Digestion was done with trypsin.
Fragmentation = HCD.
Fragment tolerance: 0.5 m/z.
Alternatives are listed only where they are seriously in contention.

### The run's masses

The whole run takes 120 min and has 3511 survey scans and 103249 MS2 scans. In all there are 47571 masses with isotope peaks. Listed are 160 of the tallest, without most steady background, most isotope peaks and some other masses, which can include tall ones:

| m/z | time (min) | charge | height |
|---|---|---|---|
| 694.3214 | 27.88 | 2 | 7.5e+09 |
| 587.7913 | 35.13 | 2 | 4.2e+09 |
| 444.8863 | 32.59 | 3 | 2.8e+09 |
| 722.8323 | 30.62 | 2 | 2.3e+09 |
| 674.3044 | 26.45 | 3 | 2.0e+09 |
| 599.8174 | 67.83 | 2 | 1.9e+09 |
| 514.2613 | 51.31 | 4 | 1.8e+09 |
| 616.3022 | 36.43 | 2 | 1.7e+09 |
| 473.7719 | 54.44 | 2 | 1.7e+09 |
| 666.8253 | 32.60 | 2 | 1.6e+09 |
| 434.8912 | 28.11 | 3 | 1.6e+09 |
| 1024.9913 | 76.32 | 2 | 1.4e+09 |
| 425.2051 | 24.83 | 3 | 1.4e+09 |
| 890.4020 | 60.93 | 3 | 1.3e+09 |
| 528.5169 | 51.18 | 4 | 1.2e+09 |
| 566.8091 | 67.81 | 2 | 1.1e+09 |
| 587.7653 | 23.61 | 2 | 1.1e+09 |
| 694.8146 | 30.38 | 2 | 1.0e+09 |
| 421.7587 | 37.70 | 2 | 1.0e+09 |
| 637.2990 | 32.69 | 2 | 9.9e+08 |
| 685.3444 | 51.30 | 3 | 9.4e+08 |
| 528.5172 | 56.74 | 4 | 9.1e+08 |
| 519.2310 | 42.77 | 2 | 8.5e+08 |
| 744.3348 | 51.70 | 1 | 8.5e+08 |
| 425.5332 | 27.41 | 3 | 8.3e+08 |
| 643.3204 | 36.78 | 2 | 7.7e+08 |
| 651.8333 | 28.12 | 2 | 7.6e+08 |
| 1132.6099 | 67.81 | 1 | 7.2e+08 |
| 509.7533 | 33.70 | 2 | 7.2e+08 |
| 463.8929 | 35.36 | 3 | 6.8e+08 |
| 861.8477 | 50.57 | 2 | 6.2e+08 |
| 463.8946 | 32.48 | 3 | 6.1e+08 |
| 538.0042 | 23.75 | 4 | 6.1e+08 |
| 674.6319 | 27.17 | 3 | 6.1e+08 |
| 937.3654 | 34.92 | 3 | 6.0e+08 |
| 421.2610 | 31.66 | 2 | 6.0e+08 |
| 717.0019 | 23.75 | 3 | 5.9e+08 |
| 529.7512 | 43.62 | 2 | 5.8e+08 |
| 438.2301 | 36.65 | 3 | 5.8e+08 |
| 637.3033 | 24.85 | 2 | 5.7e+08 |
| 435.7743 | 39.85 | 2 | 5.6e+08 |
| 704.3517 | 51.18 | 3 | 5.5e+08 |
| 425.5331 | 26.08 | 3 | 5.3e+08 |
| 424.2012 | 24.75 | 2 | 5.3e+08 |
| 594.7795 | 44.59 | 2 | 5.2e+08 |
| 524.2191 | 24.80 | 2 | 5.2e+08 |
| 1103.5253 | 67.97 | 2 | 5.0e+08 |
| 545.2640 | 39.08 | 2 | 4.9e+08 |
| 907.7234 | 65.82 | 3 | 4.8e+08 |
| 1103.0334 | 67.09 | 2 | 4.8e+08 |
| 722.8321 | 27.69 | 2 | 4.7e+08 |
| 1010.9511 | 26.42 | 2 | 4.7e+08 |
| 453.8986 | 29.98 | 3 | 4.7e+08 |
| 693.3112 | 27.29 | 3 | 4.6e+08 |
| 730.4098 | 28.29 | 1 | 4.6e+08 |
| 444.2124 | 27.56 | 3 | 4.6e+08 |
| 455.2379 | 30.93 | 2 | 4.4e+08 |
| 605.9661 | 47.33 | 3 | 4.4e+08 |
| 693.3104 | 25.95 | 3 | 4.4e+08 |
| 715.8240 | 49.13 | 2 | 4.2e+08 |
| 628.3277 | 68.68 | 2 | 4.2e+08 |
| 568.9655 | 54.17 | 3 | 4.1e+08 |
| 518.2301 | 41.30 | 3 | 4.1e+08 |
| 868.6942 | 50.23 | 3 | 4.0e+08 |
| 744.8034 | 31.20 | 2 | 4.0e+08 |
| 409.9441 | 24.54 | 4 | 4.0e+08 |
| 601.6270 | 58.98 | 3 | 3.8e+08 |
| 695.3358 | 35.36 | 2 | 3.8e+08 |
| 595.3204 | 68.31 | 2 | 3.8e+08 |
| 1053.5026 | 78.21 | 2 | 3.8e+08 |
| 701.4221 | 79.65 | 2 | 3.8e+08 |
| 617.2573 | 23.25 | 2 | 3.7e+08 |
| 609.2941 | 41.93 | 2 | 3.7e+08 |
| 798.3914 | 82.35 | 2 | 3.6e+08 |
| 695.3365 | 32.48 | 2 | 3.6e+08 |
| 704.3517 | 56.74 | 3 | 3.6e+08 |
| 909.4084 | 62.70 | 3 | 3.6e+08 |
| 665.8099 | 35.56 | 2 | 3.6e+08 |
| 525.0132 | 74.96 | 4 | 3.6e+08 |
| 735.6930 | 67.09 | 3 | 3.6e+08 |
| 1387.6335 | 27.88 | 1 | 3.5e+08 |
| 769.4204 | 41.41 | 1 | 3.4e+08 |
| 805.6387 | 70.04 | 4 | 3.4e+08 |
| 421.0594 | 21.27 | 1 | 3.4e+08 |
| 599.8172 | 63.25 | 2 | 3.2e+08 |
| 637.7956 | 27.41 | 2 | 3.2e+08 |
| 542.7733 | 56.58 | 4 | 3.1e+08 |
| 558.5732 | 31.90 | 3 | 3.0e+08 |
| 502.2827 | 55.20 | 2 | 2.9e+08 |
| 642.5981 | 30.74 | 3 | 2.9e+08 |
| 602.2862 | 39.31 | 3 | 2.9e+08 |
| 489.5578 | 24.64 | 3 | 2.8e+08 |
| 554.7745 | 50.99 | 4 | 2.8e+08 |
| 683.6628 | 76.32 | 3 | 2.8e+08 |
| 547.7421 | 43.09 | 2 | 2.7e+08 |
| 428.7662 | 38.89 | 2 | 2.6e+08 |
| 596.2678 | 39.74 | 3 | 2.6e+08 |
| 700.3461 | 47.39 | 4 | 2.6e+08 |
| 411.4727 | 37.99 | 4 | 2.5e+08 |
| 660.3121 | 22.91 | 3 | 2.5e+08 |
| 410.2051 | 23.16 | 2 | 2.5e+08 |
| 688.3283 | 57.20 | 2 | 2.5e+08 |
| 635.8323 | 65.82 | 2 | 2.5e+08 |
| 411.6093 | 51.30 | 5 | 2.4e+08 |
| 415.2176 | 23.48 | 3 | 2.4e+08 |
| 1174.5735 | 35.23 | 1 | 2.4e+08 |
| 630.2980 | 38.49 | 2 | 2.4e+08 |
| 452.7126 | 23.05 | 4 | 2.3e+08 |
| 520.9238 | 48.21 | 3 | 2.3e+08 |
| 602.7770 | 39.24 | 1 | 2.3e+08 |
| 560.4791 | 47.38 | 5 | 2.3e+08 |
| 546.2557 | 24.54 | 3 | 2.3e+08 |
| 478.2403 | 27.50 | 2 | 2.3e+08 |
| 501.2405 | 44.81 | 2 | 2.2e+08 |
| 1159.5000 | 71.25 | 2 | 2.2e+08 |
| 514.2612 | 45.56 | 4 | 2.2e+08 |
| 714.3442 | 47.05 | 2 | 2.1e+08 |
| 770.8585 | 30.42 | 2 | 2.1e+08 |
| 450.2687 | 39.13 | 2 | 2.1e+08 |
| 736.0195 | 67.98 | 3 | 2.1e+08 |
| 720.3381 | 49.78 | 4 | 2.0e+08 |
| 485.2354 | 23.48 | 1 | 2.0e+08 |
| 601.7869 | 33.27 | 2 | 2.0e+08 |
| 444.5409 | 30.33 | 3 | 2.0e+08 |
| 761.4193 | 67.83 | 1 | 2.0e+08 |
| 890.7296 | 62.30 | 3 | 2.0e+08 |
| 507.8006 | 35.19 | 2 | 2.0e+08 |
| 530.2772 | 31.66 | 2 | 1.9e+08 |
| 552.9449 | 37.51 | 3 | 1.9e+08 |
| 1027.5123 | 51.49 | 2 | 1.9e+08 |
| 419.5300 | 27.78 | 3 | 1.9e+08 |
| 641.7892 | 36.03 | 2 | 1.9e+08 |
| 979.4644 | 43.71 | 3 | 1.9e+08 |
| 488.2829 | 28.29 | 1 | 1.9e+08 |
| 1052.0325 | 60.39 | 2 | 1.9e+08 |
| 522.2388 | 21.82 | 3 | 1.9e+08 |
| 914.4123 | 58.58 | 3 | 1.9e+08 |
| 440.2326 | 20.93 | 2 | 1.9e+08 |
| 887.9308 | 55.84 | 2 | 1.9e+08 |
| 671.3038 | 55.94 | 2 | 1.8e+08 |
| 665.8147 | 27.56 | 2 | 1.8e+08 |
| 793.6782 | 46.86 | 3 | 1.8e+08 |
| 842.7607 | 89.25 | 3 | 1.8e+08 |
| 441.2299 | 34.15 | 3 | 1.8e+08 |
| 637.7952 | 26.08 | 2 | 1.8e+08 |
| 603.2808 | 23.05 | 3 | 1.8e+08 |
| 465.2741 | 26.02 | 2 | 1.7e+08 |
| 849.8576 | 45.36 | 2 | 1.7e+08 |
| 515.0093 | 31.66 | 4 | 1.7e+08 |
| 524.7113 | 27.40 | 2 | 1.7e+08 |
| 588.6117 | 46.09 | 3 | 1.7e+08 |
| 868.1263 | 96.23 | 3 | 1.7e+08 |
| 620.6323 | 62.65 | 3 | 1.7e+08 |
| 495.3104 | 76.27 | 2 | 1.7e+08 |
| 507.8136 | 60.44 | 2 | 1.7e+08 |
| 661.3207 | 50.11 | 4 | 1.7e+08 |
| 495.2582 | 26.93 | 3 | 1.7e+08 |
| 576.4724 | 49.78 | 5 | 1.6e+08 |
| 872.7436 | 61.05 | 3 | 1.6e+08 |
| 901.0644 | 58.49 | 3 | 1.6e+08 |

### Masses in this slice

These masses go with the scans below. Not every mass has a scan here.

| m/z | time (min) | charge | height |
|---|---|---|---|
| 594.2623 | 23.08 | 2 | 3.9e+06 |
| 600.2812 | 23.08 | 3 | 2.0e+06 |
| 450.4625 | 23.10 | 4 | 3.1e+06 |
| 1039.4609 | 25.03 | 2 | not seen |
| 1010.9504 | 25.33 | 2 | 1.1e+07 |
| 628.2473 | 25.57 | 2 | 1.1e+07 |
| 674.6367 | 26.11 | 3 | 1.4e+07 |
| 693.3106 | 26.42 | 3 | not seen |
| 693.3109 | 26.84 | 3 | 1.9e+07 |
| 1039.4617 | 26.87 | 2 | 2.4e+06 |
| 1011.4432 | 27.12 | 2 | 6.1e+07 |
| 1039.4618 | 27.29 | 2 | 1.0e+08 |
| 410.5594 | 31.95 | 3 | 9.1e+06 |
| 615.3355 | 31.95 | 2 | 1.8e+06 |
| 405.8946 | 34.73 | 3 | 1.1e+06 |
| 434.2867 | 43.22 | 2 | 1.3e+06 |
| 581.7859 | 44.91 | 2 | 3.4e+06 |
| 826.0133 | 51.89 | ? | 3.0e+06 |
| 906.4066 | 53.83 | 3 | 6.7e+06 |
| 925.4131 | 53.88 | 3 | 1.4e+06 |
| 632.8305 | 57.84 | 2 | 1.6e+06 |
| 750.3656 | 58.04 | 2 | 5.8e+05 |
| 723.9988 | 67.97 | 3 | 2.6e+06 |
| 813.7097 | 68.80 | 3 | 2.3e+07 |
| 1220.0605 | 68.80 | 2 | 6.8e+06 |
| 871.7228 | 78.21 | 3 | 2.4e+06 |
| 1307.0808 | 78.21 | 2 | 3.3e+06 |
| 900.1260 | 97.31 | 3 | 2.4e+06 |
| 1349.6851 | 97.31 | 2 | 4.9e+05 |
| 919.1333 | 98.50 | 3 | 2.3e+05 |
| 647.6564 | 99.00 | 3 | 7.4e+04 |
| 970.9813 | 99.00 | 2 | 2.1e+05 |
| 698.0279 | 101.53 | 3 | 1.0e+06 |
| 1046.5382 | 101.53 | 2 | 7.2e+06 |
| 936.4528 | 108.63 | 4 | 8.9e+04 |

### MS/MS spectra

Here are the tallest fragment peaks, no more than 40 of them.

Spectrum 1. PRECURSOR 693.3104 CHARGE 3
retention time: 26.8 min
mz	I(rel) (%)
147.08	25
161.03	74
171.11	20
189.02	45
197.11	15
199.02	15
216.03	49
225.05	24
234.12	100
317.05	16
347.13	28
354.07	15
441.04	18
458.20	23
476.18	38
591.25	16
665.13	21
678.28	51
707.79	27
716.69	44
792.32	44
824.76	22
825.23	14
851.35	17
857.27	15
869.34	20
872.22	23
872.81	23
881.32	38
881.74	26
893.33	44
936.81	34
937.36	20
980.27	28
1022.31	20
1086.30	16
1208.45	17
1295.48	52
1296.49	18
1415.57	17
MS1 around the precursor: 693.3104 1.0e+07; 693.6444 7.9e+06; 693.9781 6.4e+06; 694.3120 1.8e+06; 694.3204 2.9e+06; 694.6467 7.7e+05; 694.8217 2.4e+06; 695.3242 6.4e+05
Assignments: y2 (234.12) | a2 (161.03) | y11 (1295.48) | y6 (678.28) | y2-H2O or b4++ (216.03) | b2 (189.02) | y7 (792.32) | y8 (893.33) | y12++ (716.69) | y4 (476.18) | y15++ (881.32) | y3 (347.13) | y12-H2O++ (707.79) | y1 (147.08) | y15-NH3++ or y15-H2O++ (872.81) | y4-H2O (458.20) | y14++ (824.76) | b2-H2O (171.11) | y9 (1022.31) | y11 iso1 (1296.49) | y10 (1208.45) | y12-NH3 (1415.57) | y5 (591.25) | b3 (317.05) | b15-H2O++ (857.27)
Best match: TSQLTDHSE[Carbamidomethyl]ETNSDELSK 40% / TSQLTDH[Carbamidomethyl]SEETNSDELSK 20% / TSQLTDHSEE[Carbamidomethyl]TNSDELSK 10% / other 30%

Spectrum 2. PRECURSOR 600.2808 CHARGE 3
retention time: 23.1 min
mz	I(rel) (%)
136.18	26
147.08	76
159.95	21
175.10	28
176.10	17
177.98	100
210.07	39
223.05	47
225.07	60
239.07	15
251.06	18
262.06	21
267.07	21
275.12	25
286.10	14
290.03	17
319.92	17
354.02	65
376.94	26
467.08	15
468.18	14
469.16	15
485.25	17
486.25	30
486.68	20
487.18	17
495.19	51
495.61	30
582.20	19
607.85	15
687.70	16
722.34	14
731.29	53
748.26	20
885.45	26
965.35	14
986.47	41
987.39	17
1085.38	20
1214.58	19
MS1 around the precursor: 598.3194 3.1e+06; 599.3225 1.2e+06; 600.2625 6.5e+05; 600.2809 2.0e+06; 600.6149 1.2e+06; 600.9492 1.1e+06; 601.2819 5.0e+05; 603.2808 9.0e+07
Assignments: y1 (147.08) | y13++ (731.29) | y9 (986.47) | b2 (175.10) | y8 (885.45) | y2 (275.12) | y7 (748.26) | y11 (1214.58) | b10-H2O++ or b10-NH3++ (582.20) | y9 iso1 (987.39) | y9-NH3++ or y9-H2O++ (485.25) | y12++ (687.70) | y11++ (607.85) | y13-H2O++ (722.34)
Best match: SSYSC[Carbamidomethyl]EVTHEGSTVKK 99%

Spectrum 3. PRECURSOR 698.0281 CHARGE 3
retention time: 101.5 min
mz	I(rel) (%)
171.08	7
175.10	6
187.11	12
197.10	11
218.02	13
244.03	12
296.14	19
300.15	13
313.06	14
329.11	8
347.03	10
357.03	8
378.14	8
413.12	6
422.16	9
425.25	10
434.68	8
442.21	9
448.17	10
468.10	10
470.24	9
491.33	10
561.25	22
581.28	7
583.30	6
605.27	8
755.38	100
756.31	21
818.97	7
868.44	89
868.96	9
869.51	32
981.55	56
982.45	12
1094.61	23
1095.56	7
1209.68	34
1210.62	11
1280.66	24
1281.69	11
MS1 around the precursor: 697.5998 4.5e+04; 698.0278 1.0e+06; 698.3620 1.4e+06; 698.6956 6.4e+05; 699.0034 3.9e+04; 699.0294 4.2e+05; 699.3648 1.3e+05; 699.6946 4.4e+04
Assignments: y6 (755.38) | y7 (868.44) | y8 (981.55) | y10 (1209.68) | y11 (1280.66) | y9 (1094.61) | y4 (561.25) | y6 iso1 (756.31) | b3 (296.14) | y8 iso1 (982.45) | a2 (197.10) | y10 iso1 (1210.62) | y11 iso1 (1281.69) | y3 (448.17) | b9++ (442.21) | y6++ (378.14) | y7++ (434.68) | y10++ (605.27) | y9 iso1 (1095.56) | y15++ (818.97) | y1 (175.10)
Best match: [Gln->pyro-Glu]-QLAC[Carbamidomethyl]GEGLADLIIGHLC[Carbamidomethyl]IR 99%

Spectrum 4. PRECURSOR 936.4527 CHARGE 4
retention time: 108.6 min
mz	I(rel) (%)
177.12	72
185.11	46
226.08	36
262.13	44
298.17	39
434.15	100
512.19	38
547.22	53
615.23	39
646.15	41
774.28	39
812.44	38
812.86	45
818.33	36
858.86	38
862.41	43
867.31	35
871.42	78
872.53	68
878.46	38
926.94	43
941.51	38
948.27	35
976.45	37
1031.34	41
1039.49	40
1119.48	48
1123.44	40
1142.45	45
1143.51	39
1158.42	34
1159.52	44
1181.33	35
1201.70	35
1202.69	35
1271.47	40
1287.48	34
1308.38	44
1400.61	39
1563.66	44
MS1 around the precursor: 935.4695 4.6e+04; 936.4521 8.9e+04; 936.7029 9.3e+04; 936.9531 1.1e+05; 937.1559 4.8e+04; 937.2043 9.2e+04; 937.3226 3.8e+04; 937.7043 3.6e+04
Assignments: b3 (434.15) | y7 (871.42) | a1 (177.12) | b4 (547.22) | y29+++ or y9-NH3 (1142.45) | y9 (1159.52) | y12 (1563.66) | b11 (1308.38) | b7 (862.41) | y8 (1031.34) | b9 (1123.44) | y11 (1400.61) | y6 (774.28) | y20+++ (812.44) | y4 (512.19) | b8 (976.45) | y10 (1287.48)
Best match: [Carbamidomethyl]-FNDLGEENFQGLVLIAFSQYLQQC[Carbamidomethyl]PFDEHVK 80% / FND[Carbamidomethyl]LGEENFQGLVLIAFSQYLQQC[Carbamidomethyl]PFDEHVK 10%

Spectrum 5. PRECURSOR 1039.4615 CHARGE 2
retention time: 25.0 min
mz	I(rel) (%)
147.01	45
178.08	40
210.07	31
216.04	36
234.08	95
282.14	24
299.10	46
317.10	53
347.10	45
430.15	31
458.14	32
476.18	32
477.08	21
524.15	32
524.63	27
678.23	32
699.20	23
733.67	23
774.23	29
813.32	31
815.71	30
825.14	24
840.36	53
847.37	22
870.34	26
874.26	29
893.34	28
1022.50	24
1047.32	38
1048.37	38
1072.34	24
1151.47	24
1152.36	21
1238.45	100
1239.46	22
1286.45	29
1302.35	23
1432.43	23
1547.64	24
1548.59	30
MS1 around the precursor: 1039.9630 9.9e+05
Assignments: y11 (1238.45) | y2 (234.08) | b7 (840.36) | b3 (317.10) | b3-H2O (299.10) | y3 (347.10) | y1 (147.01) | y2-H2O (216.04) | y4 (476.18) | y4-H2O (458.14) | y6 (678.23) | b4 (430.15) | b11 (1286.45) | y13++ or y7-H2O (774.23) | y8 (893.34) | y10 (1151.47) | y14++ (825.14) | y9 (1022.50) | y13 (1547.64) | y12 (1432.43) | y11 iso1 (1239.46) | y10 iso1 (1152.36)
Best match: TSQLTDH[Carbamidomethyl]SEETNSDELSK 85% / TSQLTD[Carbamidomethyl]HSEETNSDELSK 5%

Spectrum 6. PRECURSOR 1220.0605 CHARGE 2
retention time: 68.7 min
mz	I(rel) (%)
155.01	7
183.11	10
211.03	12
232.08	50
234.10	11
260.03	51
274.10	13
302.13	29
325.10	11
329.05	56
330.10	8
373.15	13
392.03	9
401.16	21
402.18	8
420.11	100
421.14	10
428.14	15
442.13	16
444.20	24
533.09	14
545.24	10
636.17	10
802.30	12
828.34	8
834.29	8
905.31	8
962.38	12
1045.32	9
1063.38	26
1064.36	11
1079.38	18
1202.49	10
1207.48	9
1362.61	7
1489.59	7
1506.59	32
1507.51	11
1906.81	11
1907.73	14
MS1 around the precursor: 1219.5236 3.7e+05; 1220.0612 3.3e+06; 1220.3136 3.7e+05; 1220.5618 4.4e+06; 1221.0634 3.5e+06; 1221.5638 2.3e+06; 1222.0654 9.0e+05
Assignments: b3 (420.11) | y3-H2O (329.05) | b2 (260.03) | a2 (232.08) | y13 (1506.59) | y4 (444.20) | y9 (1079.38) | b4 (533.09) | y17 iso1 (1907.73) | y2 (234.10) | y13 iso1 (1507.51) | y17 (1906.81) | b3 iso1 (421.14) | y5 (545.24) | a3 (392.03) | y10 (1207.48) | a8 or y16++ (905.31) | b7 (834.29) | y13-NH3 (1489.59)
Best match: C[Carbamidomethyl]VC[Carbamidomethyl]LPGFVPSDKPNYC[Carbamidomethyl]TPLNT 99%

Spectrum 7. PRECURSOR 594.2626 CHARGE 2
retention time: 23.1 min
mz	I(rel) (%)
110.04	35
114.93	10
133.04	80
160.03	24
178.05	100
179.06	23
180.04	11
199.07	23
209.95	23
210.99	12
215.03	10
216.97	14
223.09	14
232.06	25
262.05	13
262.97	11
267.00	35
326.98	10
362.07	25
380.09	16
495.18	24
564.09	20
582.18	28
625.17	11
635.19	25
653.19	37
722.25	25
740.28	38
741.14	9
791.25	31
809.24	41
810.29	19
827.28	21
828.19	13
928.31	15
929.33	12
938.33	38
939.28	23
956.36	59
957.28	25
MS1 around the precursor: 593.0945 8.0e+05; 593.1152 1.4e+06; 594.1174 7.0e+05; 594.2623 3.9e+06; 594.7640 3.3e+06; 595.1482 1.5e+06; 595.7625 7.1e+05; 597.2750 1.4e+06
Assignments: y1 (133.04) | b9 (956.36) | b8-H2O (809.24) | b7 (740.28) | b9-H2O (938.33) | b6 (653.19) | b2 (267.00) | y8-NH3 (791.25) | b5 (582.18) | y2 (232.06) | b7-H2O (722.25) | b9 iso1 (957.28) | b3-H2O (362.07) | b6-H2O (635.19) | b4 (495.18) | b9-H2O iso1 (939.28) | b8 (827.28) | b5-H2O (564.09) | b8-H2O iso1 (810.29) | b3 (380.09) | a9 (928.31) | b8 iso1 (828.19) | y2-NH3 (215.03) | y1-H2O (114.93) | b7 iso1 (741.14)
Best match: HELDSASSEVN 99%

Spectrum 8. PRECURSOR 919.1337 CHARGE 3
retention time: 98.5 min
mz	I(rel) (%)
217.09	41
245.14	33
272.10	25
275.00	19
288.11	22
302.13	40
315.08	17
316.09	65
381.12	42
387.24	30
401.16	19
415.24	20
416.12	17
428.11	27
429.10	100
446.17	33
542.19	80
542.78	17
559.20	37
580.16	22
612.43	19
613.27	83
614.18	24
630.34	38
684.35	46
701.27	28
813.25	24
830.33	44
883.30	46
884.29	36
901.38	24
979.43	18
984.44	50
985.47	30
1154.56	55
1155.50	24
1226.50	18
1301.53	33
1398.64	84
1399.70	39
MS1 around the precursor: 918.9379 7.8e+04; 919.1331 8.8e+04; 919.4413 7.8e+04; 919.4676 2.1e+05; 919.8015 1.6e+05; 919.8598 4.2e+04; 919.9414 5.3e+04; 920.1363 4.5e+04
Assignments: none
Best match: no reliable match

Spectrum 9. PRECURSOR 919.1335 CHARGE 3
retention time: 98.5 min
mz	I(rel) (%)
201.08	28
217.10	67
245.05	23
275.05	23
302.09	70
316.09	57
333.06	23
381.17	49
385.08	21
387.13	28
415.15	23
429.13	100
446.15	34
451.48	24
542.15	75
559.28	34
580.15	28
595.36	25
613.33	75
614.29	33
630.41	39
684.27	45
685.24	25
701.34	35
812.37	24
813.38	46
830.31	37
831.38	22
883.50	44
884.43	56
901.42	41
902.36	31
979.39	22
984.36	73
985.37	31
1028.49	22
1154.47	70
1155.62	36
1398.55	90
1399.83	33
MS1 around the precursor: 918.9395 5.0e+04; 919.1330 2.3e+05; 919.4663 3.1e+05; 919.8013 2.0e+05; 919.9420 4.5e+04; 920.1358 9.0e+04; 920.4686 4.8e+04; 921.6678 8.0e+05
Assignments: b3-NH3 (429.13) | y13 (1398.55) | y9 (984.36) | y11 (1154.47) | y2-NH3 (217.10) | b8-NH3 (884.43) | y3 (381.17) | b6-NH3 (684.27) | y8 (883.50) | b8 (901.42) | b5 (630.41) | b7 or b15++ (830.31) | b6 (701.34) | b3 (446.15) | b4 (559.28) | y9 iso1 (985.37) | b8 iso1 (902.36) | b6-NH3 iso1 (685.24) | y5 (595.36) | b7-H2O (812.37) | b8++ (451.48) | b2 (333.06) | y19++ or b19-H2O++ (1028.49)
Best match: [Carbamidomethyl]-QFLLAAEAIDDIPFGITSNSDVFSK 60% / other 40%

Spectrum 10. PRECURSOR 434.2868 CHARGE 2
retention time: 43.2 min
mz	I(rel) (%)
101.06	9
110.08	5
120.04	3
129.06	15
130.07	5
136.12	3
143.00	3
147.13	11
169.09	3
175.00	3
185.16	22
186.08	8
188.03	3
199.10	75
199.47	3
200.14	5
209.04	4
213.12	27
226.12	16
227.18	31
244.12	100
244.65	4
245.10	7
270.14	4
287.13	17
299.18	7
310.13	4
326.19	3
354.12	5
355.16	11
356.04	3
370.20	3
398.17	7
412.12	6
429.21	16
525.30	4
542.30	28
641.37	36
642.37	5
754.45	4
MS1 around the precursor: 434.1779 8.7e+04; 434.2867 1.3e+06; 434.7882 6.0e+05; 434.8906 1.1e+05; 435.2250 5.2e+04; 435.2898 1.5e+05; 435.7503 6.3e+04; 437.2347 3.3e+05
Assignments: y2 (244.12) | a2 (199.10) | y6 (641.37) | b2 (227.18) | y2-H2O (226.12) | y1-H2O (129.06) | b3 (355.16) | y1 (147.13) | y4 (412.12) | y6 iso1 (642.37) | y7 (754.45) | b2-H2O (209.04) | b3 iso1 (356.04)
Best match: IIKTAPPK 95%

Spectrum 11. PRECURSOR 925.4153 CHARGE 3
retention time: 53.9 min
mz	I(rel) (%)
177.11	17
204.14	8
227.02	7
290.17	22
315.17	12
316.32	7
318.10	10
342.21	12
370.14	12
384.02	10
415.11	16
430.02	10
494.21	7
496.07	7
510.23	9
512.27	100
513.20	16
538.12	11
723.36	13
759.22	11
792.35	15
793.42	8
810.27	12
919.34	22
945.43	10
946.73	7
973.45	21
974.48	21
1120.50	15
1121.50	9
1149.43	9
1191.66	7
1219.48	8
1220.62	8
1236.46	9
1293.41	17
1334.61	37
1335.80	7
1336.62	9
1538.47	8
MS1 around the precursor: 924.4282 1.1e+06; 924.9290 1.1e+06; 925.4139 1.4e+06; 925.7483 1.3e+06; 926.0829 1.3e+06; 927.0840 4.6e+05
Assignments: y6 (512.27) | b12 (1334.61) | y9 (919.34) | b9 (973.45) | y13 (1293.41) | y6 iso1 (513.20) | y5 (415.11) | b10 (1120.50) | b8-H2O (792.35) | b7 (723.36) | b8 (810.27) | a3 (342.21) | b3 (370.14) | y8 (759.22) | b5 (538.12) | y4 (318.10) | a9 (945.43) | b10 iso1 (1121.50) | y12 (1236.46) | a5 (510.23) | y11 (1149.43) | b11 (1219.48) | b8-H2O iso1 (793.42) | y2 (204.14) | b11 iso1 (1220.62) | y15-NH3 (1538.47) | y6-H2O (494.21) | b12 iso1 (1335.80) | a11 (1191.66)
Best match: [Carbamidomethyl]-GRVPAGQSYFVDFGSTEC[Carbamidomethyl]SC[Carbamidomethyl]PPGGGK 70% / other 30%

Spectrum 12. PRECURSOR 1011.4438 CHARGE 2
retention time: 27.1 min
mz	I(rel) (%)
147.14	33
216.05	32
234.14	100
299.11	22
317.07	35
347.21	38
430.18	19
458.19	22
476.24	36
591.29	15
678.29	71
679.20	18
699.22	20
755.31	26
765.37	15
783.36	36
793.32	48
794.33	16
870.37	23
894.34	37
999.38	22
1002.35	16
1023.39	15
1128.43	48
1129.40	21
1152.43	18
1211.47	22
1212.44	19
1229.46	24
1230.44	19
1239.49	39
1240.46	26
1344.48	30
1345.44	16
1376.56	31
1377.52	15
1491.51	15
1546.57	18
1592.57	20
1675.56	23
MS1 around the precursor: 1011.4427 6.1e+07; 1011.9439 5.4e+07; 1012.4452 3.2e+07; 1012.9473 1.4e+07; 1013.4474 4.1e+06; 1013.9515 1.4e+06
Compared with scan 5, the neutral mass is about 56.04 Da lighter. Shared peaks include scan 5's b3, b4, y1, y2, y3, y4 and y6. Moved by the same mass: that scan's y12 to 1376.56, y13 to 1491.51.
Assignments: y2 (234.14) | y6 (678.29) | b10 (1128.43) | y7 (793.32) | y11 (1239.49) | y3 (347.21) | y8 (894.34) | b7 (783.36) | y4 (476.24) | b3 (317.07) | y1 (147.14) | y2-H2O (216.05) | y12 (1376.56) | b12 (1344.48) | a7 (755.31) | y11 iso1 (1240.46) | b11 (1229.46) | b8 (870.37) | b15 (1675.56) | y4-H2O (458.19) | b11-H2O (1211.47) | b9 (999.38) | b3-H2O (299.11) | b10 iso1 (1129.40) | y14 (1592.57) | b4 (430.18) | b11 iso1 (1230.44) | y6 iso1 (679.20) | y10 (1152.43) | b14 (1546.57) | b12 iso1 (1345.44) | prec-H2O++ (1002.35) | y7 iso1 (794.33) | y13 (1491.51) | y9 (1023.39) | y5 (591.29) | y12 iso1 (1377.52) | b7-H2O (765.37)
Best match: TSQLTDHSEETN[Deamidated]SDELSK 98%

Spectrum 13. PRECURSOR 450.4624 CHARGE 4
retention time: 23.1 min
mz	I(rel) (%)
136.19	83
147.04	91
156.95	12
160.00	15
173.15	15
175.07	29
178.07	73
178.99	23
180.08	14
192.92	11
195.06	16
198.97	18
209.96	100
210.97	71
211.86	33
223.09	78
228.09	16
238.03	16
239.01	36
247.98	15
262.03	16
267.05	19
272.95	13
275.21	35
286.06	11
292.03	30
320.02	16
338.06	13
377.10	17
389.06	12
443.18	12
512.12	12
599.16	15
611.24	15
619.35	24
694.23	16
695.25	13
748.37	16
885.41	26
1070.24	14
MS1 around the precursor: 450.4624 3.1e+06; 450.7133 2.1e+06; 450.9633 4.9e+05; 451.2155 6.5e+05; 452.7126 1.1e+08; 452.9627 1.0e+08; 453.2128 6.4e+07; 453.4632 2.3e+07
The same neutral mass as scan 2, at another charge and at about the same time. Recurring here: scan 2's b2, y1, y2, y7 and y8.
Assignments: y1 (147.04) | imm Y (136.19) | y2 (275.21) | b2 (175.07) | y8 (885.41) | y6 (619.35) | b3-H2O (320.02) | y7 (748.37) | y4++ (238.03) | b3 (338.06) | b2-H2O (156.95) | y8++ (443.18)
Best match: SSYSC[Carbamidomethyl]EVTHEGSTVKK 99%

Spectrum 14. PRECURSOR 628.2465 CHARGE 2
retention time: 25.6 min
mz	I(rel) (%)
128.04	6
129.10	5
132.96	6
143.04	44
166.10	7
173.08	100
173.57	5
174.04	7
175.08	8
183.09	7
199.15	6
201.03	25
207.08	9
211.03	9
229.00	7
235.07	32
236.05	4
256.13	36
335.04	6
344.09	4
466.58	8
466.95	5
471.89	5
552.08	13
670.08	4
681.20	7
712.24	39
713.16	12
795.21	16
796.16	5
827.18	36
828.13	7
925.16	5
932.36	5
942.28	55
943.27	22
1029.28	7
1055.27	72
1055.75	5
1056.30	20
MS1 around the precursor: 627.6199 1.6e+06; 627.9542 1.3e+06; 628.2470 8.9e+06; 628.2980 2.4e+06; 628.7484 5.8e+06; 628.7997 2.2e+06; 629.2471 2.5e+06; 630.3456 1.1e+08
Assignments: a2 (173.08) | y8 (1055.27) | y7 (942.28) | y5 (712.24) | y6 (827.18) | b2 (201.03) | y7 iso1 (943.27) | y4 (552.08) | y5 iso1 (713.16) | y1 (175.08) | b2-H2O (183.09) | y6 iso1 (828.13) | y2 (335.04) | y7-NH3 (925.16)
Best match: TVLDDC[Carbamidomethyl]GC[Carbamidomethyl]C[Carbamidomethyl]R 99%

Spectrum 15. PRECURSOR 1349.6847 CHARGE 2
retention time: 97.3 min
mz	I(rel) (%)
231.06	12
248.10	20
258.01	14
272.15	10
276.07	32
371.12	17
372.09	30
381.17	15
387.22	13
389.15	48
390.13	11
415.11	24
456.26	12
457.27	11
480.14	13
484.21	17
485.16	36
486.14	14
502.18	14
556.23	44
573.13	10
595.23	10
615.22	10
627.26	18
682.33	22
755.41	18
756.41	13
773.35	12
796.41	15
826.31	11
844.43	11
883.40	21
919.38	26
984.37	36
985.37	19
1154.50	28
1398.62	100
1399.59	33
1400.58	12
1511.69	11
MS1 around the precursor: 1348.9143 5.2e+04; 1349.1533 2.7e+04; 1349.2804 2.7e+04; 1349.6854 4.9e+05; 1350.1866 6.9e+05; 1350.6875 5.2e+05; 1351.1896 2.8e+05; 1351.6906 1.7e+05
Assignments: y13 (1398.62) | b3 (389.15) | b5-NH3 (556.23) | b4-NH3 (485.16) | y9 (984.37) | y13 iso1 (1399.59) | b2 (276.07) | b3-NH3 (372.09) | y11 (1154.50) | y6 (682.33) | y8 (883.40) | a2 (248.10) | y9 iso1 (985.37) | b7-H2O (755.41) | b6-NH3 (627.26) | b4-H2O (484.21) | b3-H2O (371.12) | y3 (381.17) | y7 (796.41) | b4 (502.18) | b2-H2O (258.01) | b4-NH3 iso1 (486.14) | y4 (480.14) | b7 (773.35) | y14 (1511.69) | b3 iso1 (390.13) | b8 (844.43) | b8-H2O (826.31) | y5 (595.23) | b5 (573.13)
Best match: QFLLAAEAIDDIPFGITSNSDVFSK 99%

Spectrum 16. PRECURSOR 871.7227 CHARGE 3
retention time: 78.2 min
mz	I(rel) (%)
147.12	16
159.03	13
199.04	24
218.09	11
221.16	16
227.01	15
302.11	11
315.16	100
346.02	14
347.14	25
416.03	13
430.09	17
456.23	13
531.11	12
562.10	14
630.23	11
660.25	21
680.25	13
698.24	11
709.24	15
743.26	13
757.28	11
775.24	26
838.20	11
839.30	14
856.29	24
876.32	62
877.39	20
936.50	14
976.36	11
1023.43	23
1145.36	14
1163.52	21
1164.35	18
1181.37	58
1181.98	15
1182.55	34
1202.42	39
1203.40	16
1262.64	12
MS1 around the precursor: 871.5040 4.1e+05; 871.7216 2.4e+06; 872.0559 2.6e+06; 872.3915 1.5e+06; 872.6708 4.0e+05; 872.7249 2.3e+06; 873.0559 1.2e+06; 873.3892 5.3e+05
Assignments: y3 (315.16) | y8 (876.32) | y11 (1181.37) | b10 (1202.42) | y7 (775.24) | b7 (856.29) | a2 (199.04) | y9 (1023.43) | y6 (660.25) | y8 iso1 (877.39) | y4 (430.09) | b10 iso1 (1203.40) | y1 (147.12) | b2 (227.01) | b7-NH3 (839.30) | b4 (456.23) | imm W (159.03) | b6 (757.28) | b7-H2O (838.20) | y2 (218.09)
Best match: LLNN[Deamidated]WDVC[Carbamidomethyl]ADMVGTFTDTEDPAK 55% / LLN[Deamidated]NWDVC[Carbamidomethyl]ADMVGTFTDTEDPAK 40%

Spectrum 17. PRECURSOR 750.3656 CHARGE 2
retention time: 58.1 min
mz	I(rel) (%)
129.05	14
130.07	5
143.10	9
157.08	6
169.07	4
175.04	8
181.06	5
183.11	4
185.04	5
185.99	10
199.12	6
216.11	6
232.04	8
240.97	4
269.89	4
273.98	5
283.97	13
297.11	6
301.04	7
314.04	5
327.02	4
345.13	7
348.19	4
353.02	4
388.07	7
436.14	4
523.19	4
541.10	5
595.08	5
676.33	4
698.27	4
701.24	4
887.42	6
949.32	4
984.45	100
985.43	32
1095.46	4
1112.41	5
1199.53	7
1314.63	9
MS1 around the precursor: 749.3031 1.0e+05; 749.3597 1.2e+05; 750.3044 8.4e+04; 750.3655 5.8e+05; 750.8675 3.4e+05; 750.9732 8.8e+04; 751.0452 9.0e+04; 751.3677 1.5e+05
Assignments: y8 (984.45) | y8 iso1 (985.43) | b3-NH3 (283.97) | b2 (185.99) | y11 (1314.63) | y2 (232.04) | y1 (175.04) | y10 (1199.53) | b4 (388.07) | b3 (301.04) | y3 (345.13) | y7 (887.42) | y1-H2O (157.08) | y9 (1112.41) | b6-H2O (595.08) | y9-NH3 (1095.46) | b2-NH3 (169.07) | y6 (701.24)
Best match: GQDSQPWEQVLGR 99%

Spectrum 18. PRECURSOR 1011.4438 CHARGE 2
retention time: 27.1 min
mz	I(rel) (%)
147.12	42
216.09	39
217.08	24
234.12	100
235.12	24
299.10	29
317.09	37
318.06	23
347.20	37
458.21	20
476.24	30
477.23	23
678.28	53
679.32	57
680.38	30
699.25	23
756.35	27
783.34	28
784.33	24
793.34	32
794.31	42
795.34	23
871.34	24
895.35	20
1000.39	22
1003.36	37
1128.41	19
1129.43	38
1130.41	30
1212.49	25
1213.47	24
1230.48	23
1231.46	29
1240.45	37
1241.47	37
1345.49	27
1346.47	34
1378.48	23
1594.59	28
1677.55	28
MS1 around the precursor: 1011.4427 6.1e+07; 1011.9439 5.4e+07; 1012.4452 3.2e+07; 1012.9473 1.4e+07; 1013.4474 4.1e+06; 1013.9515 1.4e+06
Assignments: y2 (234.12) | y6 (678.28) | y1 (147.12) | y2-H2O (216.09) | b3 (317.09) | y3 (347.20) | prec-NH3++ (1003.36) | y7 (793.34) | y4 (476.24) | b3-H2O (299.10) | b7 (783.34) | b11-NH3 (1212.49) | b11-NH3 iso1 (1213.47) | b16++ (895.35) | y4-H2O (458.21) | b10 (1128.41)
Best match: TSQLTDHSEETN[Deamidated]SDELSK 40% / other 60%

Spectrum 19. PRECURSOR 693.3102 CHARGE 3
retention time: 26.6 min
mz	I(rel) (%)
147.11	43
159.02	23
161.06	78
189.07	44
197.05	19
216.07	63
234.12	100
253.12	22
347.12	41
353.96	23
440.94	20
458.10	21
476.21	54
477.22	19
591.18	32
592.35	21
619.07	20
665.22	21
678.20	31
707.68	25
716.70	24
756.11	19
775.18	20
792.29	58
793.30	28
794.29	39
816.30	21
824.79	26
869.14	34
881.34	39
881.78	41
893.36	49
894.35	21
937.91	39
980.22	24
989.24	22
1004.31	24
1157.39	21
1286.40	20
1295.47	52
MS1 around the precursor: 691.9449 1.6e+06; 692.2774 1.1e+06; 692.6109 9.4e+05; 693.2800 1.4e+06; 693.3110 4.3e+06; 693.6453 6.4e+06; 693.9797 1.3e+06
Assignments: y2 (234.12) | a2 (161.06) | y2-H2O or b4++ (216.07) | y7 (792.29) | y4 (476.21) | y8 (893.36) | b2 (189.07) | y1 (147.11) | y3 (347.12) | y15++ (881.78) | y5 (591.18) | y6 (678.20) | y7 iso1 (793.30) | y14++ (824.79) | y12-H2O++ (707.68) | y12++ (716.70) | b3++ (159.02) | y17++ (989.24) | y14-NH3++ or y14-H2O++ (816.30) | y8 iso1 (894.35) | b11 (1286.40) | y4 iso1 (477.22)
Best match: TSQLTDH[Carbamidomethyl]SEETNSDELSK 35% / TSQLTDHSE[Carbamidomethyl]ETNSDELSK 25% / TSQLTDHSEE[Carbamidomethyl]TNSDELSK 10% / other 30%

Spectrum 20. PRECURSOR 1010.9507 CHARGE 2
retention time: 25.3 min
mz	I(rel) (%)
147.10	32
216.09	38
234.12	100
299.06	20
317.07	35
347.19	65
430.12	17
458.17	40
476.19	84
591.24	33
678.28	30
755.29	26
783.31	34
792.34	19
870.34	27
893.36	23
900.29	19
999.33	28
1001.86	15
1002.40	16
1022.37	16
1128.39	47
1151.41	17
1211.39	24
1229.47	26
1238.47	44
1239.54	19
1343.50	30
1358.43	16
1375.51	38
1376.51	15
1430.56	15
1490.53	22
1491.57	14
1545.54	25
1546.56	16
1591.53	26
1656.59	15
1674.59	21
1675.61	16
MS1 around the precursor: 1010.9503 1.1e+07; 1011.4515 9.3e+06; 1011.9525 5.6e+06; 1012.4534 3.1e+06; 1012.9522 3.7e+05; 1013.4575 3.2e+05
Relative to scan 5, the neutral mass is about 57.02 Da lighter. Recurring here: that scan's y2, y3, y4, y6, y8, y9, y10 and y11. Shifted by that mass: that scan's b7 to 783.31, b11 to 1229.47, y12 to 1375.51, y13 to 1490.53.
Assignments: y2 (234.12) | y4 (476.19) | y3 (347.19) | b10 (1128.39) | y11 (1238.47) | y4-H2O (458.17) | y2-H2O (216.09) | y12 (1375.51) | b3 (317.07) | b7 (783.31) | y5 (591.24) | y1 (147.10) | y6 (678.28) | b12 (1343.50) | b9 (999.33) | b8 (870.34) | y14 (1591.53) | a7 (755.29) | b11 (1229.47) | b14 (1545.54) | b11-H2O (1211.39) | y8 (893.36) | y13 (1490.53) | b15 (1674.59) | b3-H2O (299.06) | y11 iso1 (1239.54) | y7 (792.34) | y10 (1151.41) | b4 (430.12) | b15 iso1 (1675.61) | b14 iso1 (1546.56) | y9 (1022.37) | y12-NH3 (1358.43) | b15-H2O (1656.59) | b13 (1430.56) | prec-H2O++ (1001.86) | y12 iso1 (1376.51) | y13 iso1 (1491.57)
Best match: TSQLTDHSEETNSDELSK 99%

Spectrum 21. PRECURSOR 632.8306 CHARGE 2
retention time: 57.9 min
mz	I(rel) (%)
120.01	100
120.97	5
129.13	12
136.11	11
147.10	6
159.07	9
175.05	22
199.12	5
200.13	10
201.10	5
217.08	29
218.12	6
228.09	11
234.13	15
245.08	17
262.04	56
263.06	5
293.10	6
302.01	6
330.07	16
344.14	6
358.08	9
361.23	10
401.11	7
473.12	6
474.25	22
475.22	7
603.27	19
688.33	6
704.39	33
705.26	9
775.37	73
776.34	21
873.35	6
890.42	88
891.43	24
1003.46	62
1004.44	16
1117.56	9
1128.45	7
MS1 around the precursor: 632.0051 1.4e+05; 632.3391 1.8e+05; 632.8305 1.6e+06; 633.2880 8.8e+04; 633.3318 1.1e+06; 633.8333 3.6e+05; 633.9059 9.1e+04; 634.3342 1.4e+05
Assignments: y8 (890.42) | y7 (775.37) | y9 (1003.46) | b2 (262.04) | y6 (704.39) | y8 iso1 (891.43) | y4 (474.25) | y1 (175.05) | y7 iso1 (776.34) | y5 (603.27) | b2-NH3 (245.08) | y9 iso1 (1004.44) | a2 (234.13) | y3 (361.23) | y10 (1117.56) | b3-NH3 (358.08) | y6 iso1 (705.26) | y4 iso1 (475.22) | b4-NH3 (473.12) | y8-NH3 (873.35) | y5-H2O++ (293.10) | y3-NH3 (344.14) | y5++ (302.01)
Best match: FNLDATELSVR 99%

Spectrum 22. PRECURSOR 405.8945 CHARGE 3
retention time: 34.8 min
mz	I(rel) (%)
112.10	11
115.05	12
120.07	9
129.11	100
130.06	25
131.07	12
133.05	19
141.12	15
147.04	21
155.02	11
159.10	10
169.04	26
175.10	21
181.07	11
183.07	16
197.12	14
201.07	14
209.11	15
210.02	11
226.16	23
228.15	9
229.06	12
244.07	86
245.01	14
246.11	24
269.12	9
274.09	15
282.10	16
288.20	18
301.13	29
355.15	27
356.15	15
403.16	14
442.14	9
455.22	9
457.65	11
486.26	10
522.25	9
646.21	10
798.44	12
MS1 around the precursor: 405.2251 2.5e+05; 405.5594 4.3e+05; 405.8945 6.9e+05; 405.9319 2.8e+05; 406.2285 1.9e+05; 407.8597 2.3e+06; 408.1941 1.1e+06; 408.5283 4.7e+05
Assignments: a3 (301.13) | y1 (175.10) | y2 (288.20) | y3++ or b4++ (209.11)
Best match: EKASVVNAELR 65% / LSLQKDLENR 10% / other 25%

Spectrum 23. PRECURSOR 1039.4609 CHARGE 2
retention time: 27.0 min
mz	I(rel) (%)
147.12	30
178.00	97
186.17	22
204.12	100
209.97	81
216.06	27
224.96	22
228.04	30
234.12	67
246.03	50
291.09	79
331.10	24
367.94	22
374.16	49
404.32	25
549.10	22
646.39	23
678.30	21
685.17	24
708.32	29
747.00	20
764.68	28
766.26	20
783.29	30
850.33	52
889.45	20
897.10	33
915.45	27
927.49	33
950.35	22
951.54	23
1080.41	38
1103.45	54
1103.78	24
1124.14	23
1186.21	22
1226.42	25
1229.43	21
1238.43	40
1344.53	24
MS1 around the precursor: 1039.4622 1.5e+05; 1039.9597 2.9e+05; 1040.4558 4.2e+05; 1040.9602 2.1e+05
Assignments: y2 (234.12) | b2 (246.03) | b3 (374.16) | y11 (1238.43) | b8 (927.49) | y1 (147.12) | b2-H2O (228.04) | y2-H2O (216.06) | b6-H2O (685.17) | y17-H2O++ (951.54) | y6 (678.30)
Best match: [Carbamidomethyl]-TSQLTDHSEETNSDELSK 40% / other 60%

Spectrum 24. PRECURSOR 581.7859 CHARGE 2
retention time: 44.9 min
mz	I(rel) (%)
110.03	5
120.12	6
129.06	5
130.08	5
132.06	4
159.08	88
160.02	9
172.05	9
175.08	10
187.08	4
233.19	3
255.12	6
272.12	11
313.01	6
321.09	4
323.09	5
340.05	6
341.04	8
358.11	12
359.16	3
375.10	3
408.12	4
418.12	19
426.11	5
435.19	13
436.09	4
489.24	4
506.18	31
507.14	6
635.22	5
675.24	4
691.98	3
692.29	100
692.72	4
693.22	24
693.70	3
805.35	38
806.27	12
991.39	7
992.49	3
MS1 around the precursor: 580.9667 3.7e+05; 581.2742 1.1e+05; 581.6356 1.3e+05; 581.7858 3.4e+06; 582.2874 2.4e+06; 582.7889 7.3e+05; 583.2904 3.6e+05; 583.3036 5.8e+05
Assignments: y6 (692.29) | imm W (159.08) | y7 (805.35) | y4 (506.18) | y3-NH3 (418.12) | y3 (435.19) | b3 (358.11) | y7 iso1 (806.27) | y1 (175.08) | b2 (172.05) | b3-NH3 (341.04) | y8 (991.39) | b3-H2O (340.05) | y4 iso1 (507.14) | y5 (635.22) | y3 iso1 (436.09) | y6-NH3 (675.24) | y2-NH3 (321.09) | y4-NH3 (489.24) | b3 iso1 (359.16) | y8 iso1 (992.49)
Best match: GNWIGEAPYR 99%

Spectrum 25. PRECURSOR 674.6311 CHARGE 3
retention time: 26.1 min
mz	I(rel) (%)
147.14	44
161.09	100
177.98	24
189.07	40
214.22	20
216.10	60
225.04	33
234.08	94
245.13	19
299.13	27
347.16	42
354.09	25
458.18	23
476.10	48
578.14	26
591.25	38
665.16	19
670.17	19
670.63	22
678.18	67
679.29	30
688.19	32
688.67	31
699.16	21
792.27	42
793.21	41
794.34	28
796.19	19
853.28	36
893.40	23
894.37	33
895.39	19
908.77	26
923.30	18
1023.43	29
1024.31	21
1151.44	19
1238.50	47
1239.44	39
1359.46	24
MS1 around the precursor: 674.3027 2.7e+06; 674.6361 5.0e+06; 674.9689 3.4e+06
The same neutral mass as scan 12, at another charge. The peaks in common include that scan's y1, y2, y3, y4, y5, y6, y8 and y9.
Assignments: a2 (161.09) | y2 (234.08) | y6 (678.18) | y2-H2O or b4++ (216.10) | y4 (476.10) | y1 (147.14) | y3 (347.16) | b2 (189.07) | y5 (591.25) | y15++ (853.28) | y8 (894.37) | y12++ (688.67) | y6 iso1 (679.29) | y9 (1023.43) | b3-H2O (299.13) | y16-NH3++ or y16-H2O++ (908.77) | y12-NH3 (1359.46) | y4-H2O (458.18) | y9 iso1 (1024.31) | y8 iso1 (895.39)
Best match: TSQLTDHSEETN[Deamidated]SDELSK 80% / TSQ[Deamidated]LTDHSEETNSDELSK 5%

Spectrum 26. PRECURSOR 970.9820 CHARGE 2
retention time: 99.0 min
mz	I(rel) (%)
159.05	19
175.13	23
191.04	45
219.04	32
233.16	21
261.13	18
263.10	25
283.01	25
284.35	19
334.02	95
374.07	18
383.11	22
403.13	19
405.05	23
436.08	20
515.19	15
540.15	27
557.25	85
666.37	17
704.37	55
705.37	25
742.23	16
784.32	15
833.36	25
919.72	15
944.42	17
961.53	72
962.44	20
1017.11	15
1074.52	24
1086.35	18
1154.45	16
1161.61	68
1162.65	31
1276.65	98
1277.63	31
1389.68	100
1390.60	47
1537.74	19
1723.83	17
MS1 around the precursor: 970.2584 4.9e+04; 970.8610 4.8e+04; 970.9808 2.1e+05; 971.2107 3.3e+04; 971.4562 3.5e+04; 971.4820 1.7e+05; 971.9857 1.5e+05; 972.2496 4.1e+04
Assignments: y11 (1389.68) | y10 (1276.65) | b3 (334.02) | y4 (557.25) | y7 (961.53) | y9 (1161.61) | y5 (704.37) | y11 iso1 (1390.60) | a2 (191.04) | b2 (219.04) | y9 iso1 (1162.65) | y10 iso1 (1277.63) | y6 (833.36) | y5 iso1 (705.37) | y8 (1074.52) | b4 (405.05) | y1 (175.13) | imm W (159.05) | y7-NH3 (944.42)
Best match: AFDAFLDSLQEFPWVR 99%

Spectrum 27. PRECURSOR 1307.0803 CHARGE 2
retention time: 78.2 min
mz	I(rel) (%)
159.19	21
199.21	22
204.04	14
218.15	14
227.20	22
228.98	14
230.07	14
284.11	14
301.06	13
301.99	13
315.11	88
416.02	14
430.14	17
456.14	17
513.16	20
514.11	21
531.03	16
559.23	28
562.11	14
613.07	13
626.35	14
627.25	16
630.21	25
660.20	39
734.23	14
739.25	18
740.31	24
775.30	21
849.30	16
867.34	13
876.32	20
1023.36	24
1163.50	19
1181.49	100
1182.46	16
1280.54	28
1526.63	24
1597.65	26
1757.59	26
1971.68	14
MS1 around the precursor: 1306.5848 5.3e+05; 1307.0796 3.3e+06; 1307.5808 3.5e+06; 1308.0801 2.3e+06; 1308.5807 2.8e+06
Assignments: y11 (1181.49) | y3 (315.11) | y6 (660.20) | y12 (1280.54) | y5 (559.23) | y16 (1757.59) | y15 (1597.65) | y9 (1023.36) | y14 (1526.63) | b6-NH3 (740.31) | a2 (199.21) | b2 (227.20) | imm W (159.19) | y7 (775.30) | y8 (876.32) | y11-H2O (1163.50) | b6-H2O (739.25) | b4 (456.14) | y4 (430.14) | y11 iso1 (1182.46) | y2 (218.15) | y18 (1971.68)
Best match: LLNN[Deamidated]WDVC[Carbamidomethyl]ADMVGTFTDTEDPAK 55% / LLN[Deamidated]NWDVC[Carbamidomethyl]ADMVGTFTDTEDPAK 45%

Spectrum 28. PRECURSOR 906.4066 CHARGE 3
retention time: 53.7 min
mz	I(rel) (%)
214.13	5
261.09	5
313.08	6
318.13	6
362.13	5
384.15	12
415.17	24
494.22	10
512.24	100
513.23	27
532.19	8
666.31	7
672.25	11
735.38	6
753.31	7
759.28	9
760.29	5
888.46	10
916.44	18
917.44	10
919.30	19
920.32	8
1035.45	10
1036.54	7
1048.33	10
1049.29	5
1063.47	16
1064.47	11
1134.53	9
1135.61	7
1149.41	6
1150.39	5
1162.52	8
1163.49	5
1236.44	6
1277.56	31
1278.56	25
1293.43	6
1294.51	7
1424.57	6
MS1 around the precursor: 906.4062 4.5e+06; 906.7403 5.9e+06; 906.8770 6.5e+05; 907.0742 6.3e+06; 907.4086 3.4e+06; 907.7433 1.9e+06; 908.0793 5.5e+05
Assignments: y6 (512.24) | b12 (1277.56) | y6 iso1 (513.23) | b12 iso1 (1278.56) | y5 (415.17) | y9 (919.30) | b9 (916.44) | b10 (1063.47) | b10 iso1 (1064.47) | y7 (672.25) | y6-H2O (494.22) | b9 iso1 (917.44) | a9 (888.46) | a10 (1035.45) | y10 (1048.33) | a11 (1134.53) | y8 (759.28) | b10++ (532.19) | b11 (1162.52) | y9 iso1 (920.32) | b8 (753.31) | b7 (666.31) | y4 (318.13) | b3 (313.08) | y12 (1236.44) | y13 (1293.43) | b8-H2O (735.38) | y11 (1149.41) | b13 (1424.57) | y3 (261.09) | b2 (214.13) | y10 iso1 (1049.29) | b11 iso1 (1163.49) | y8 iso1 (760.29)
Best match: GRVPAGQSYFVDFGSTEC[Carbamidomethyl]SC[Carbamidomethyl]PPGGGK 99%

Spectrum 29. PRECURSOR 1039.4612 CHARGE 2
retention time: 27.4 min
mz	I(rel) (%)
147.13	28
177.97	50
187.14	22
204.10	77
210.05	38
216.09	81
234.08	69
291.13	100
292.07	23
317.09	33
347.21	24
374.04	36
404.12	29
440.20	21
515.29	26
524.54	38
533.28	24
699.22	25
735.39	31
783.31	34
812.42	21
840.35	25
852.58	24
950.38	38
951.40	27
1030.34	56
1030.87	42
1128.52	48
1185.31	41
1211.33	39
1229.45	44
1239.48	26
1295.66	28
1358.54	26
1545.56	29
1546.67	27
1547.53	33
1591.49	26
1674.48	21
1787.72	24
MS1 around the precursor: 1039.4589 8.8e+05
Assignments: none
Best match: unidentified

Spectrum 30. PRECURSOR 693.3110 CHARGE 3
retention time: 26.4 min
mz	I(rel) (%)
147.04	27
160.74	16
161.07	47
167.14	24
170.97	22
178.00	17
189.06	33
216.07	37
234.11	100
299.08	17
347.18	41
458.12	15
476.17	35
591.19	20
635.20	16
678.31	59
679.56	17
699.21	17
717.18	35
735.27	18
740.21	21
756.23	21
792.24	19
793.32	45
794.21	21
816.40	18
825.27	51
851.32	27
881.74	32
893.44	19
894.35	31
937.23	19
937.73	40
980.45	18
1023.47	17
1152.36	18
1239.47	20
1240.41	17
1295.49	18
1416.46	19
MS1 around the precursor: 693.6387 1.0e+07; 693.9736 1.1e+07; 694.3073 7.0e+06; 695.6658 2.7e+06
Assignments: y2 (234.11) | y6 (678.31) | y14++ (825.27) | a2 (161.07) | b14-H2O++ or b14-NH3++ (793.32) | y3 (347.18) | y2-H2O or b4++ (216.07) | y4 (476.17) | y12++ (717.18) | b2 (189.06) | y15++ (881.74) | y1 (147.04) | b2-H2O (170.97) | y5 (591.19) | y7 (792.24) | y8 (893.44) | b13-H2O++ (735.27) | b3-H2O (299.08) | b11-NH3++ or b11-H2O++ (635.20) | y4-H2O (458.12)
Best match: TSQLTDH[Carbamidomethyl]SEETNSDELSK 25% / TSQLTDHSE[Carbamidomethyl]ETNSDELSK 25% / TSQLTDHSEE[Carbamidomethyl]TNSDELSK 20% / other 30%

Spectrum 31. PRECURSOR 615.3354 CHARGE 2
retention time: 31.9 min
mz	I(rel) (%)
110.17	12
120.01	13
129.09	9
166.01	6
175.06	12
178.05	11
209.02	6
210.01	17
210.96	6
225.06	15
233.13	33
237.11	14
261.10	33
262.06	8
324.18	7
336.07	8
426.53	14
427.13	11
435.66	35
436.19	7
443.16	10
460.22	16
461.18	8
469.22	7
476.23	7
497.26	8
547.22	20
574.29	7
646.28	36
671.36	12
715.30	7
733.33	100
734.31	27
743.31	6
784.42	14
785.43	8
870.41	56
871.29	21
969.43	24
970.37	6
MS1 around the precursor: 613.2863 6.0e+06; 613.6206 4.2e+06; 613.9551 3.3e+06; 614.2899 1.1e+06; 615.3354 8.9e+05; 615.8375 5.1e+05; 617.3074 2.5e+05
Assignments: y7 (733.33) | y8 (870.41) | y6 (646.28) | y8++ (435.66) | b2 (261.10) | a2 (233.13) | y7 iso1 (734.31) | y9 (969.43) | y8 iso1 (871.29) | y5 (547.22) | y4 (460.22) | imm F (120.01) | imm H (110.17) | y1 (175.06) | y4-NH3 (443.16) | b4 (497.26) | a4 (469.22) | y9-H2O++ (476.23) | y7-H2O (715.30) | y9 iso1 (970.37)
Best match: IFVHSVSPSTR 99%

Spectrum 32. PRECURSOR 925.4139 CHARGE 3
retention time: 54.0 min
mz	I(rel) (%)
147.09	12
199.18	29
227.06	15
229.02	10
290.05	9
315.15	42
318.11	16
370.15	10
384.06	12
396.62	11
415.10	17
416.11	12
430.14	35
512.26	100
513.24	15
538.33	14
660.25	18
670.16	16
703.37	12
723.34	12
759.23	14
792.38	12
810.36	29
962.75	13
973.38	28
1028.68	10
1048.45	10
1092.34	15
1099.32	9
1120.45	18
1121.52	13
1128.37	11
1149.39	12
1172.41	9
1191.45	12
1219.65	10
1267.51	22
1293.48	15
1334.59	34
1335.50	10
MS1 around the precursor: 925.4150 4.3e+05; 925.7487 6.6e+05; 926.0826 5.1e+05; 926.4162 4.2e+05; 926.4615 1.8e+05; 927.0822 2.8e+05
Relative to scan 28, this peptide measures about 57.02 Da heavier. Recurring here: that scan's y4, y5, y6, y8, y10, y11 and y13. Moved by the same mass: scan 28's b3 to 370.15, b7 to 723.34, b8 to 810.36, b9 to 973.38, b10 to 1120.45.
Assignments: y6 (512.26) | b12 (1334.59) | b8 (810.36) | b9 (973.38) | b10 (1120.45) | y5 (415.10) | y4 (318.11) | y6 iso1 (513.24) | y13 (1293.48) | b5 (538.33) | y8 (759.23) | b10 iso1 (1121.52) | b7 (723.34) | y1 (147.09) | y11 (1149.39) | b8-H2O (792.38) | b12 iso1 (1335.50) | b11 (1219.65) | b3 (370.15) | y10 (1048.45)
Best match: [Carbamidomethyl]-GRVPAGQSYFVDFGSTEC[Carbamidomethyl]SC[Carbamidomethyl]PPGGGK 70% / other 30%

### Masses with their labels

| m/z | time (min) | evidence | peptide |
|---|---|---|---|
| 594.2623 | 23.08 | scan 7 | HELDSASSEVN |
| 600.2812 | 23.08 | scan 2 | SSYSC[Carbamidomethyl]EVTHEGSTVKK |
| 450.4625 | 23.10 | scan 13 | SSYSC[Carbamidomethyl]EVTHEGSTVKK |
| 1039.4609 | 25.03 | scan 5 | TSQLTDH[Carbamidomethyl]SEETNSDELSK (site uncertain) |
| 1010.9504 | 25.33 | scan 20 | TSQLTDHSEETNSDELSK |
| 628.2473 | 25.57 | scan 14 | TVLDDC[Carbamidomethyl]GC[Carbamidomethyl]C[Carbamidomethyl]R |
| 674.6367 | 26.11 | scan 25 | TSQLTDHSEETN[Deamidated]SDELSK (site uncertain) |
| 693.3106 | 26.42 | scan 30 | TSQLTDH[Carbamidomethyl]SEETNSDELSK (only a guess) |
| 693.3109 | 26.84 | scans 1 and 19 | TSQLTDHSE[Carbamidomethyl]ETNSDELSK (only a guess) |
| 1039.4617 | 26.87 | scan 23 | [Carbamidomethyl]-TSQLTDHSEETNSDELSK (only a guess) |
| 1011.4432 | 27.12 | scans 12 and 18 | TSQLTDHSEETN[Deamidated]SDELSK |
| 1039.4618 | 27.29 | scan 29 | unknown |
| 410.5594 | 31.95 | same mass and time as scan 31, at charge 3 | IFVHSVSPSTR |
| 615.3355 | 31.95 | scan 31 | IFVHSVSPSTR |
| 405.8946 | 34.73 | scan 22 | EKASVVNAELR (uncertain) |
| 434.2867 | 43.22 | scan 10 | IIKTAPPK |
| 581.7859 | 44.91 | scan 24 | GNWIGEAPYR |
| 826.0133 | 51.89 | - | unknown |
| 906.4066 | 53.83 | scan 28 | GRVPAGQSYFVDFGSTEC[Carbamidomethyl]SC[Carbamidomethyl]PPGGGK |
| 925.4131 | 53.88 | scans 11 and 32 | [Carbamidomethyl]-GRVPAGQSYFVDFGSTEC[Carbamidomethyl]SC[Carbamidomethyl]PPGGGK (uncertain) |
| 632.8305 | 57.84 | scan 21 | FNLDATELSVR |
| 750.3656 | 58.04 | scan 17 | GQDSQPWEQVLGR |
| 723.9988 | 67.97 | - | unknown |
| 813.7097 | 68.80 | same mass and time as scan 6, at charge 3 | C[Carbamidomethyl]VC[Carbamidomethyl]LPGFVPSDKPNYC[Carbamidomethyl]TPLNT |
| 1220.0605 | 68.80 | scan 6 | C[Carbamidomethyl]VC[Carbamidomethyl]LPGFVPSDKPNYC[Carbamidomethyl]TPLNT |
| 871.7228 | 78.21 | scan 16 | LLNN[Deamidated]WDVC[Carbamidomethyl]ADMVGTFTDTEDPAK (site uncertain) |
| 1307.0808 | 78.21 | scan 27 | LLNN[Deamidated]WDVC[Carbamidomethyl]ADMVGTFTDTEDPAK (site uncertain) |
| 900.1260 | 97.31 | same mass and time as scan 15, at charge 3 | QFLLAAEAIDDIPFGITSNSDVFSK |
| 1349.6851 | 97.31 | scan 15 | QFLLAAEAIDDIPFGITSNSDVFSK |
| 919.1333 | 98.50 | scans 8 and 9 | [Carbamidomethyl]-QFLLAAEAIDDIPFGITSNSDVFSK (uncertain) |
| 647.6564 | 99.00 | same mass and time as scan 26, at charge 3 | AFDAFLDSLQEFPWVR |
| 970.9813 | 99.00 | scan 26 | AFDAFLDSLQEFPWVR |
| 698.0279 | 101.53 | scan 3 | [Gln->pyro-Glu]-QLAC[Carbamidomethyl]GEGLADLIIGHLC[Carbamidomethyl]IR |
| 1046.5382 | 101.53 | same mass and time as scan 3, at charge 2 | [Gln->pyro-Glu]-QLAC[Carbamidomethyl]GEGLADLIIGHLC[Carbamidomethyl]IR |
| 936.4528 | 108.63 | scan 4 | [Carbamidomethyl]-FNDLGEENFQGLVLIAFSQYLQQC[Carbamidomethyl]PFDEHVK (site uncertain) |